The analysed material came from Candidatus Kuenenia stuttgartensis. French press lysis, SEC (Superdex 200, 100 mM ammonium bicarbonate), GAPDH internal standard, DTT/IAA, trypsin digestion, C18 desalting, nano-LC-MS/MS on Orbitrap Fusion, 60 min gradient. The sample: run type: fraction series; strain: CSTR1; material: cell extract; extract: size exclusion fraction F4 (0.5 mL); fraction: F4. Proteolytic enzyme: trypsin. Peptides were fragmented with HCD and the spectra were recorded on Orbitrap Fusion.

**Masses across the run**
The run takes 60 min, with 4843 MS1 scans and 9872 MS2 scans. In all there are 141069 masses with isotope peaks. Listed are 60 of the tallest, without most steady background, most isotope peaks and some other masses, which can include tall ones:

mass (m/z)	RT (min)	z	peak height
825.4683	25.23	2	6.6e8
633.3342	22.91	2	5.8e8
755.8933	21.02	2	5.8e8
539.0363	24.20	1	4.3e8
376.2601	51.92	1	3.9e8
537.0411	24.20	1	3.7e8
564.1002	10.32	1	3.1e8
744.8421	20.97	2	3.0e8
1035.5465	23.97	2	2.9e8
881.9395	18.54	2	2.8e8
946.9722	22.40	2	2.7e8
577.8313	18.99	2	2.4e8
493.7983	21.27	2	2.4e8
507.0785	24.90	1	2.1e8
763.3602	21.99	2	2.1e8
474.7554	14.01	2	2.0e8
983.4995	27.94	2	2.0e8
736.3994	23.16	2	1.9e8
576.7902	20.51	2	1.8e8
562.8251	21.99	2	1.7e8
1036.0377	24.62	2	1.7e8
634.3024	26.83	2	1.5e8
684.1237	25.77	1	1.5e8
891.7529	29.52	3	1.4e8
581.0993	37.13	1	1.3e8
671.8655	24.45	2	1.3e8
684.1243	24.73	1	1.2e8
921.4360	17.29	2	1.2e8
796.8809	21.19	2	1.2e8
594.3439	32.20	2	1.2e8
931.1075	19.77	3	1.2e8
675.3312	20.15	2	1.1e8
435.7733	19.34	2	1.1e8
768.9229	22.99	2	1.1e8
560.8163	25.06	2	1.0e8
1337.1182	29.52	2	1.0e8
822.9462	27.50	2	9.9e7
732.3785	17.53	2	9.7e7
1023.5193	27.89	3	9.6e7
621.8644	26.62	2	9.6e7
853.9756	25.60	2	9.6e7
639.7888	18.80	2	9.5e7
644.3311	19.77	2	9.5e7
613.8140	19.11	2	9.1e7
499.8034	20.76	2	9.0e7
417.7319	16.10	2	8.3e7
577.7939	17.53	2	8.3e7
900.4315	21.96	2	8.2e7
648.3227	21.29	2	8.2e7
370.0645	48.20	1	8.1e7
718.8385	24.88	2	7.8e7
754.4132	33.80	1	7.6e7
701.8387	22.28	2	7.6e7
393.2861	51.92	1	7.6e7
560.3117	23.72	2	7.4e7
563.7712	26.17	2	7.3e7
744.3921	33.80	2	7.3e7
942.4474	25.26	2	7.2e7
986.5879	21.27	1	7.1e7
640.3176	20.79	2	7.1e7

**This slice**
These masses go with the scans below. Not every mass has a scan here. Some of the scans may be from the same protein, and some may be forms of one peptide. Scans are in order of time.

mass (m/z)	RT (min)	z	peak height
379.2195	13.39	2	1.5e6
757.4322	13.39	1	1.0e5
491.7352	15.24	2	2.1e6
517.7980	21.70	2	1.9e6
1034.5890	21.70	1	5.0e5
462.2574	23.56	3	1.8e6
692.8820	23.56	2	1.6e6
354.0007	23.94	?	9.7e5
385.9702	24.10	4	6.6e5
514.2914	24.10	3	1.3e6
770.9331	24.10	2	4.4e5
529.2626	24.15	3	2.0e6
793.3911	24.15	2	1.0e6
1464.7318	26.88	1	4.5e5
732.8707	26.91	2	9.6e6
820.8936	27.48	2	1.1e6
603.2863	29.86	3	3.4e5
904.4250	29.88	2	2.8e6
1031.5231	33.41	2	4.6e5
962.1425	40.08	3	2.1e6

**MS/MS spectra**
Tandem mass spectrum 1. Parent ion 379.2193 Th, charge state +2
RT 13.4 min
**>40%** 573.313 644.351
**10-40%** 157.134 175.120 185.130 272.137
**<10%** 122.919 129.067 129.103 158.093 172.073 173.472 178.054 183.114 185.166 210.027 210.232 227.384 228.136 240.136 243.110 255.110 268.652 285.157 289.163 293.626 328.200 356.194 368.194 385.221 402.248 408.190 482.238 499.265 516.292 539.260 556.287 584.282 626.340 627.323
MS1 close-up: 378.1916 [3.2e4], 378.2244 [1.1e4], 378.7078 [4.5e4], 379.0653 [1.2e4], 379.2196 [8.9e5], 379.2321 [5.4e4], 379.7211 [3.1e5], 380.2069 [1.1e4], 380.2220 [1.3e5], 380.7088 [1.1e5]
Putative peptide: IAGNLNR (confidence 99%)
Protein: DevR family CRISPR-associated autoregulator (KsCSTR_33780, A0A6G7GU70, Kuenenia stuttgartiensis)
Annotated peaks:
175.120  y(1) +R
289.163  y(2) +N
402.248  y(3) +L
516.292  y(4) +N
573.313  y(5) +G
644.351  y(6) +A
185.130  b(2) +IA
356.194  b(4) +GN
158.093  y(1)-NH3
272.137  y(2)-NH3
385.221  y(3)-NH3
499.265  y(4)-NH3
556.287  y(5)-NH3
627.323  y(6)-NH3
157.134  a(2)
328.200  a(4)
129.067  int(AG)
172.073  int(GN)
228.136  int(NL)
243.110  int(AGN)
285.157  int(GNL)

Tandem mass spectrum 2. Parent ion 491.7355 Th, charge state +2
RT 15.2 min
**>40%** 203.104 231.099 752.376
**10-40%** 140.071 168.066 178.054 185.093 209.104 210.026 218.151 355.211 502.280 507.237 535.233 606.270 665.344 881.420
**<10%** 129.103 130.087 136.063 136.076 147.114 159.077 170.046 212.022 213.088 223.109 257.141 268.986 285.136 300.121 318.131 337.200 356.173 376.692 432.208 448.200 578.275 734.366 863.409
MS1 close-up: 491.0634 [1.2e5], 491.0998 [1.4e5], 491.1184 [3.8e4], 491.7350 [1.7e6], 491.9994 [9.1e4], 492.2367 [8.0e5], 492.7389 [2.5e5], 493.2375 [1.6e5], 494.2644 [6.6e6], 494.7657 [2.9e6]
Putative peptide: TESYFHAK (confidence 99%)
Protein: DevR family CRISPR-associated autoregulator (KsCSTR_33780, A0A6G7GU70, Kuenenia stuttgartiensis)
Annotated peaks:
147.114  y(1) +K
218.151  y(2) +A
355.211  y(3) +H
502.280  y(4) +F
665.344  y(5) +Y
752.376  y(6) +S
376.692  y(6)^2
881.420  y(7) +E
231.099  b(2) +TE
318.131  b(3) +S
129.103  y(1)-H2O
130.087  y(1)-NH3
337.200  y(3)-H2O
734.366  y(6)-H2O
863.409  y(7)-H2O
432.208  y(7)-H2O^2
213.088  b(2)-H2O
300.121  b(3)-H2O
203.104  a(2)
209.104  int(HA)
257.141  int(FH-CO)
285.136  int(FH)
356.173  int(FHA)
448.200  int(YFH)
535.233  int(SYFH)
136.076  imm. Y

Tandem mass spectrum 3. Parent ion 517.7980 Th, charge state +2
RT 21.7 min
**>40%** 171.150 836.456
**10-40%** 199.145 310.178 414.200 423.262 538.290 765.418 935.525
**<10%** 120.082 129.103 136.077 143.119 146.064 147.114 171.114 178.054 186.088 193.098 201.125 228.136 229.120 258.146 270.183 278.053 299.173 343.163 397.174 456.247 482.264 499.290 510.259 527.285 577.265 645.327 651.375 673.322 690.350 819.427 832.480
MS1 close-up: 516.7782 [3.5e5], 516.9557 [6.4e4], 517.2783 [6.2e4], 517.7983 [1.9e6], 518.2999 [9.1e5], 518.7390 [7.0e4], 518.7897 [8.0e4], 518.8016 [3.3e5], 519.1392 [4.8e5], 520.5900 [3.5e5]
Putative peptide: VVANIDLYK (confidence 99%)
Protein: DevR family CRISPR-associated autoregulator (KsCSTR_33780, A0A6G7GU70, Kuenenia stuttgartiensis)
Annotated peaks:
147.114  y(1) +K
310.178  y(2) +Y
423.262  y(3) +L
538.290  y(4) +D
651.375  y(5) +I
765.418  y(6) +N
836.456  y(7) +A
935.525  y(8) +V
199.145  b(2) +VV
270.183  b(3) +A
129.103  y(1)-H2O
819.427  y(7)-NH3
171.150  a(2)
143.119  int(VA-CO)
171.114  int(VA)
186.088  int(AN)
201.125  int(ID-CO)
228.136  int(NI)
229.120  int(ID)
299.173  int(ANI)
343.163  int(NID)
414.200  int(ANID)
456.247  int(NIDL)
136.077  imm. Y

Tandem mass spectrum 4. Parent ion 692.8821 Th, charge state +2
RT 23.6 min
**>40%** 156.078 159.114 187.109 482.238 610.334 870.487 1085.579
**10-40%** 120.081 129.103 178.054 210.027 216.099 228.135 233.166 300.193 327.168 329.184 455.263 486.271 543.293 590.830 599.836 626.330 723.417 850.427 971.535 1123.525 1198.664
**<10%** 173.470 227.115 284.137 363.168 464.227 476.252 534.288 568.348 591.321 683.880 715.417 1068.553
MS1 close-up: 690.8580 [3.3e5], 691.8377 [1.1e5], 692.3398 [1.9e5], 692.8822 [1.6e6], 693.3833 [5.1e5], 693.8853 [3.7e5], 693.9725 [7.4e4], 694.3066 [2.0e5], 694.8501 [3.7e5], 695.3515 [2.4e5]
Putative peptide: SVLNTFIKPTGAH (confidence 99%)
Protein: DevR family CRISPR-associated autoregulator (KsCSTR_33780, A0A6G7GU70, Kuenenia stuttgartiensis)
Annotated peaks:
156.078  y(1) +H
227.115  y(2) +A
284.137  y(3) +G
482.238  y(5) +PT
610.334  y(6) +K
723.417  y(7) +I
870.487  y(8) +F
971.535  y(9) +T
486.271  y(9)^2
1085.579  y(10) +N
543.293  y(10)^2
1198.664  y(11) +L
599.836  y(11)^2
187.109  b(2) +SV
300.193  b(3) +L
464.227  y(5)-H2O
1068.553  y(10)-NH3
534.288  y(10)-H2O^2
590.830  y(11)-H2O^2
591.321  y(11)-NH3^2
159.114  a(2)
683.880  p-H2O^2
216.099  int(NT)
228.135  int(LN)
327.168  int(PTGA)
329.184  int(LNT)
363.168  int(NTF)
476.252  int(LNTF)
120.081  imm. F

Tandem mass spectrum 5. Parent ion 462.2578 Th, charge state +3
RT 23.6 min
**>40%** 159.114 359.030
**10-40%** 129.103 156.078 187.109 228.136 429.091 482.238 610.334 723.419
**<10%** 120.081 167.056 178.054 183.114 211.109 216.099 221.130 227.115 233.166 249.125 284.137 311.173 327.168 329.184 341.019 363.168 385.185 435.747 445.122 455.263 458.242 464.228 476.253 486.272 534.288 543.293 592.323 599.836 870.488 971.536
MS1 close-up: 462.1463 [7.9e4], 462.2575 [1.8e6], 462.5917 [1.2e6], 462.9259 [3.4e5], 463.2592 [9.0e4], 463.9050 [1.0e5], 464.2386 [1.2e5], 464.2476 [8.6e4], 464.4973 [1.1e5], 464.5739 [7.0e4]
The same neutral mass as scan 4, at another charge and at about the same time. The peaks in common include scan 4's y(5), y(6), y(7), y(8), y(9), y(9)^2, y(10)^2 and y(11)^2.
Putative peptide: SVLNTFIKPTGAH (confidence 99%)
Protein: DevR family CRISPR-associated autoregulator (KsCSTR_33780, A0A6G7GU70, Kuenenia stuttgartiensis)
Annotated peaks:
156.078  y(1) +H
227.115  y(2) +A
284.137  y(3) +G
385.185  y(4) +T
482.238  y(5) +P
610.334  y(6) +K
723.419  y(7) +I
870.488  y(8) +F
435.747  y(8)^2
971.536  y(9) +T
486.272  y(9)^2
543.293  y(10)^2 +N
599.836  y(11)^2 +L
187.109  b(2) +SV
464.228  y(5)-H2O
592.323  y(6)-H2O
534.288  y(10)-H2O^2
159.114  a(2)
216.099  int(NT)
221.130  int(TF-CO)
228.136  int(LN)
249.125  int(TF)
311.173  int(LNT-H2O)
327.168  int(PTGA)
329.184  int(LNT)
363.168  int(NTF)
476.253  int(LNTF)
120.081  imm. F

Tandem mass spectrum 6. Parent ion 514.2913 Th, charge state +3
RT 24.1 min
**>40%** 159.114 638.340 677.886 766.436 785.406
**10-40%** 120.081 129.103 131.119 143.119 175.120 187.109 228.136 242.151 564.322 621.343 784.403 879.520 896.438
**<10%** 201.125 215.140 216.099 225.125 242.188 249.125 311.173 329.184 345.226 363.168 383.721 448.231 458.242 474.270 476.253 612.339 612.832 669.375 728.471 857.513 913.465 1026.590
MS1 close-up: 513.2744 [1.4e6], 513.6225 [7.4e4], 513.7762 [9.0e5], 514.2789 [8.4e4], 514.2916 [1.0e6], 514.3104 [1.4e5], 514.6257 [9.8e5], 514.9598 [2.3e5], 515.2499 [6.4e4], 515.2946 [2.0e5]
Relative to scan 5, the neutral mass is about 156.10 Da heavier. The peaks in common include that scan's b(2). Moved by the same mass, divided by the ion's charge: that scan's y(5) to 638.340 (y(6) here), y(6) to 766.436 (y(7) here), y(7) to 879.520 (y(8) here), y(8) to 1026.590 (y(9) here), y(9)^2 to 564.322 (y(10)^2 here).
Putative peptide: SVLNTFIKPTGAHR (confidence 99%)
Protein: DevR family CRISPR-associated autoregulator (KsCSTR_33780, A0A6G7GU70, Kuenenia stuttgartiensis)
Annotated peaks:
175.120  y(1) +R
638.340  y(6)
766.436  y(7) +K
383.721  y(7)^2
879.520  y(8) +I
1026.590  y(9) +F
564.322  y(10)^2 +T
621.343  y(11)^2 +N
677.886  y(12)^2 +L
187.109  b(2) +SV
612.339  y(11)-H2O^2
612.832  y(11)-NH3^2
669.375  y(12)-NH3^2
159.114  a(2)
216.099  int(NT)
228.136  int(LN)
242.188  int(IK)
249.125  int(TF)
311.173  int(LNT-H2O)
329.184  int(LNT)
363.168  int(NTF)
476.253  int(LNTF)
120.081  imm. F

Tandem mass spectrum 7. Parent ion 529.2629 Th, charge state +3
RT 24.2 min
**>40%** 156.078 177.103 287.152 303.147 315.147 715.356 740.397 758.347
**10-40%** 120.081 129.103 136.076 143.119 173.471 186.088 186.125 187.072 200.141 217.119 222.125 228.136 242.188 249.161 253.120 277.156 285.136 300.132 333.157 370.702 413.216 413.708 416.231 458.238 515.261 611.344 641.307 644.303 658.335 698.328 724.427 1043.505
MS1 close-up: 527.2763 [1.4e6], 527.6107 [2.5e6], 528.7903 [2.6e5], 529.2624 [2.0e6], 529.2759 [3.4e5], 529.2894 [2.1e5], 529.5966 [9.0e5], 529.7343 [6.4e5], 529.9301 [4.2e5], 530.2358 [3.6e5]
Putative peptide: GKGSGAGENLGQNIFH (confidence 99%)
Protein: DevR family CRISPR-associated autoregulator (KsCSTR_33780, A0A6G7GU70, Kuenenia stuttgartiensis)
Annotated peaks:
156.078  y(1) +H
303.147  y(2) +F
416.231  y(3) +I
658.335  y(5) +QN
715.356  y(6) +G
186.125  b(2) +GK
458.238  b(6)
515.261  b(7) +G
644.303  b(8) +E
758.347  b(9) +N
285.136  y(2)-H2O
641.307  y(5)-NH3
698.328  y(6)-NH3
186.088  int(GQ)
187.072  int(GE)
200.141  int(NL-CO)
228.136  int(NL)
300.132  int(GQN)
413.216  int(NLGQ)
120.081  imm. F

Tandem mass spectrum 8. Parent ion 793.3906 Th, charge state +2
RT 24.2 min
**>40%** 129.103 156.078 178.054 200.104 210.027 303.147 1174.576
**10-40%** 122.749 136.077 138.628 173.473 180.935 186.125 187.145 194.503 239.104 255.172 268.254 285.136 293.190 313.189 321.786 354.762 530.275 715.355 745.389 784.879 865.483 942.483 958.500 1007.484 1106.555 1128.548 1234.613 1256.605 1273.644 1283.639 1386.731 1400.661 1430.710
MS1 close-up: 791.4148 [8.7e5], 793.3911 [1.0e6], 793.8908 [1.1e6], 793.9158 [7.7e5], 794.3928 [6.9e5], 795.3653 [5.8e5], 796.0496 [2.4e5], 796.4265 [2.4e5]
Same neutral mass as scan 7, in a different charge state and at about the same time. Recurring here: that scan's b(2), y(1), y(2) and y(6).
Putative peptide: GKGSGAGENLGQNIFH (confidence 99%)
Protein: DevR family CRISPR-associated autoregulator (KsCSTR_33780, A0A6G7GU70, Kuenenia stuttgartiensis)
Annotated peaks:
156.078  y(1) +H
303.147  y(2) +F
530.275  y(4) +NI
715.355  y(6) +GQ
942.483  y(8) +NL
1128.548  y(10) +GE
1256.605  y(12) +GA
1400.661  y(14) +GS
186.125  b(2) +GK
1283.639  b(14)
1430.710  b(15) +F
285.136  y(2)-H2O
784.879  p-NH3^2

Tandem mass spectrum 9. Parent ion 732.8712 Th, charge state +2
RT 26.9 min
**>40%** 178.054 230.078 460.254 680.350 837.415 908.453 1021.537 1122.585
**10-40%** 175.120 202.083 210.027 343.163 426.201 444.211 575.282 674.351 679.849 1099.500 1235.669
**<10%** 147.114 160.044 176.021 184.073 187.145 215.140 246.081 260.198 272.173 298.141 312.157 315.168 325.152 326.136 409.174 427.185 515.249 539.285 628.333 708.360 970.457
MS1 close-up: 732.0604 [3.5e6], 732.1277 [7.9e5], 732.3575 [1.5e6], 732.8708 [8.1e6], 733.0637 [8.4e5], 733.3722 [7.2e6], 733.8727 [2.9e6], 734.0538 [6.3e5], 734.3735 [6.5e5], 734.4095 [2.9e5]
Putative peptide: NDITLAYVDGIDR (confidence 99%)
Protein: DevR family CRISPR-associated autoregulator (KsCSTR_33780, A0A6G7GU70, Kuenenia stuttgartiensis)
Annotated peaks:
175.120  y(1) +R
460.254  y(4) +GID
575.282  y(5) +D
674.351  y(6) +V
837.415  y(7) +Y
908.453  y(8) +A
1021.537  y(9) +L
1122.585  y(10) +T
1235.669  y(11) +I
230.078  b(2) +ND
343.163  b(3) +I
444.211  b(4) +T
628.333  b(6) +LA
325.152  b(3)-H2O
326.136  b(3)-NH3
426.201  b(4)-H2O
427.185  b(4)-NH3
539.285  b(5)-H2O
202.083  a(2)
315.168  a(3)
187.145  int(IT-CO)
215.140  int(IT)

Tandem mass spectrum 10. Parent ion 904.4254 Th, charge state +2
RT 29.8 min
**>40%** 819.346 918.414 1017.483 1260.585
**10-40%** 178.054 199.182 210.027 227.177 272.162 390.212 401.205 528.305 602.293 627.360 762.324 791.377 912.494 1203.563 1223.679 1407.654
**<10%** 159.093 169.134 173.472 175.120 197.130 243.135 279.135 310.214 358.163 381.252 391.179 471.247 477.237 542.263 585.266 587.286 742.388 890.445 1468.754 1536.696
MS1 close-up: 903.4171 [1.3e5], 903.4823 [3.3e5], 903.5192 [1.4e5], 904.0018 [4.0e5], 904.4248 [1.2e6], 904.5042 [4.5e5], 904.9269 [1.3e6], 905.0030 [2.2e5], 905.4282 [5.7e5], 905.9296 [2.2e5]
Putative peptide: SAIEFGWVVGC(+57.02)PDNTR (confidence 99%)
Protein: DevR family CRISPR-associated autoregulator (KsCSTR_33780, A0A6G7GU70, Kuenenia stuttgartiensis)
Annotated peaks:
175.120  y(1) +R
390.212  y(3) +NT
602.293  y(5) +PD
762.324  y(6) +C(+57.02)
819.346  y(7) +G
918.414  y(8) +V
1017.483  y(9) +V
1203.563  y(10) +W
1260.585  y(11) +G
1407.654  y(12) +F
1536.696  y(13) +E
272.162  b(3) +SAI
401.205  b(4) +E
791.377  b(7) +FGW
890.445  b(8) +V
585.266  y(5)-NH3
587.286  b(6)-H2O
243.135  int(IE)
391.179  int(FGW)
159.093  imm. W

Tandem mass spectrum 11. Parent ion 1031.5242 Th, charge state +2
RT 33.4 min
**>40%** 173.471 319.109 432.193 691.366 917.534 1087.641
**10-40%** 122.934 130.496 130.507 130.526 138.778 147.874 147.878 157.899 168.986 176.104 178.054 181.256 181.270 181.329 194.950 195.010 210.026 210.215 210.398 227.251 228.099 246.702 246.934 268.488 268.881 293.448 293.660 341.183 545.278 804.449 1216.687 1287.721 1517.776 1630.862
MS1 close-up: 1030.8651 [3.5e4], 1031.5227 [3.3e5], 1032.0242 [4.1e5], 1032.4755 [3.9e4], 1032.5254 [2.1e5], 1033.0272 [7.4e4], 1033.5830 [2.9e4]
Putative peptide: (+57.02)-TC(+57.02)IIDDAEGILITSEIGGK (confidence 85%)
Protein: DevR family CRISPR-associated autoregulator (KsCSTR_33780, A0A6G7GU70, Kuenenia stuttgartiensis)
Annotated peaks:
691.366  y(7)
804.449  y(8) +I
917.534  y(9) +L
1087.641  y(11) +GI
1216.687  y(12) +E
1287.721  y(13) +A
1517.776  y(15) +DD
1630.862  y(16) +I
319.109  b(2) +(+57.02)-TC(+57.02)
432.193  b(3) +I
545.278  b(4) +I

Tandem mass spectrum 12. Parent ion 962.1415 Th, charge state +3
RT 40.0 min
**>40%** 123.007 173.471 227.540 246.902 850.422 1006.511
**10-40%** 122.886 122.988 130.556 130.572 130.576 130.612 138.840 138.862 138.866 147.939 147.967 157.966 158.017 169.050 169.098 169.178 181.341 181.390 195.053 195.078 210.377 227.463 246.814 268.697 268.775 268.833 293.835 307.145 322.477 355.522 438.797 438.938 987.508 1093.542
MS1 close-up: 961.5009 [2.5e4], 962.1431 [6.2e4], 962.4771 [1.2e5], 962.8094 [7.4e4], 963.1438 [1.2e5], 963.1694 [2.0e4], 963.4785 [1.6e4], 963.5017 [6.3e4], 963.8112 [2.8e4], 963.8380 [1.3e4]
Putative peptide: TTTGDPITVTPFDGLGAFSGVMADIIC(+57.02)K (confidence 60%)
Protein: DevR family CRISPR-associated autoregulator (KsCSTR_33780, A0A6G7GU70, Kuenenia stuttgartiensis), if the peptide is right
Annotated peaks:
307.145  y(2) +C(+57.02)K
850.422  y(7)
1006.511  y(9) +GV
1093.542  y(10) +S
987.508  b(10)

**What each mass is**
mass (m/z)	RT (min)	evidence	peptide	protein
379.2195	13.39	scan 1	IAGNLNR	DevR family CRISPR-associated autoregulator (A0A6G7GU70)
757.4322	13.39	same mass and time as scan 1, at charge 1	IAGNLNR	DevR family CRISPR-associated autoregulator (A0A6G7GU70)
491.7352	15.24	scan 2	TESYFHAK	DevR family CRISPR-associated autoregulator (A0A6G7GU70)
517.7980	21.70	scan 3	VVANIDLYK	DevR family CRISPR-associated autoregulator (A0A6G7GU70)
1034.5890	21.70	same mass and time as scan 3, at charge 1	VVANIDLYK	DevR family CRISPR-associated autoregulator (A0A6G7GU70)
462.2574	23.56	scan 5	SVLNTFIKPTGAH	DevR family CRISPR-associated autoregulator (A0A6G7GU70)
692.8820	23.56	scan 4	SVLNTFIKPTGAH	DevR family CRISPR-associated autoregulator (A0A6G7GU70)
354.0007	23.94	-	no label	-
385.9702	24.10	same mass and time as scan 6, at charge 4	SVLNTFIKPTGAHR	DevR family CRISPR-associated autoregulator (A0A6G7GU70)
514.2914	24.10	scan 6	SVLNTFIKPTGAHR	DevR family CRISPR-associated autoregulator (A0A6G7GU70)
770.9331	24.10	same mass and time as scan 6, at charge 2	SVLNTFIKPTGAHR	DevR family CRISPR-associated autoregulator (A0A6G7GU70)
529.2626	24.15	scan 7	GKGSGAGENLGQNIFH	DevR family CRISPR-associated autoregulator (A0A6G7GU70)
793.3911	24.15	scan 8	GKGSGAGENLGQNIFH	DevR family CRISPR-associated autoregulator (A0A6G7GU70)
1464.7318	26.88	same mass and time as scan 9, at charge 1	NDITLAYVDGIDR	DevR family CRISPR-associated autoregulator (A0A6G7GU70)
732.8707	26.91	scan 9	NDITLAYVDGIDR	DevR family CRISPR-associated autoregulator (A0A6G7GU70)
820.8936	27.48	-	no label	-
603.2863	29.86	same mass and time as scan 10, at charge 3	SAIEFGWVVGC(+57.02)PDNTR	DevR family CRISPR-associated autoregulator (A0A6G7GU70)
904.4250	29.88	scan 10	SAIEFGWVVGC(+57.02)PDNTR	DevR family CRISPR-associated autoregulator (A0A6G7GU70)
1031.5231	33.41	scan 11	(+57.02)-TC(+57.02)IIDDAEGILITSEIGGK	DevR family CRISPR-associated autoregulator (A0A6G7GU70)
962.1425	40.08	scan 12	TTTGDPITVTPFDGLGAFSGVMADIIC(+57.02)K (uncertain)	DevR family CRISPR-associated autoregulator (A0A6G7GU70), if the peptide is right

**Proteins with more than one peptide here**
- Scans 1, 2, 3, 4, 5, 6, 7, 8, 9, 10 and 11: 9 peptides of DevR family CRISPR-associated autoregulator (KsCSTR_33780, A0A6G7GU70, Kuenenia stuttgartiensis). These scans cover residues 115-133, 141-164, 171-186, 196-204, 208-220, 230-243 and 283-289 of its 323 residues. Scan 12 may belong here too.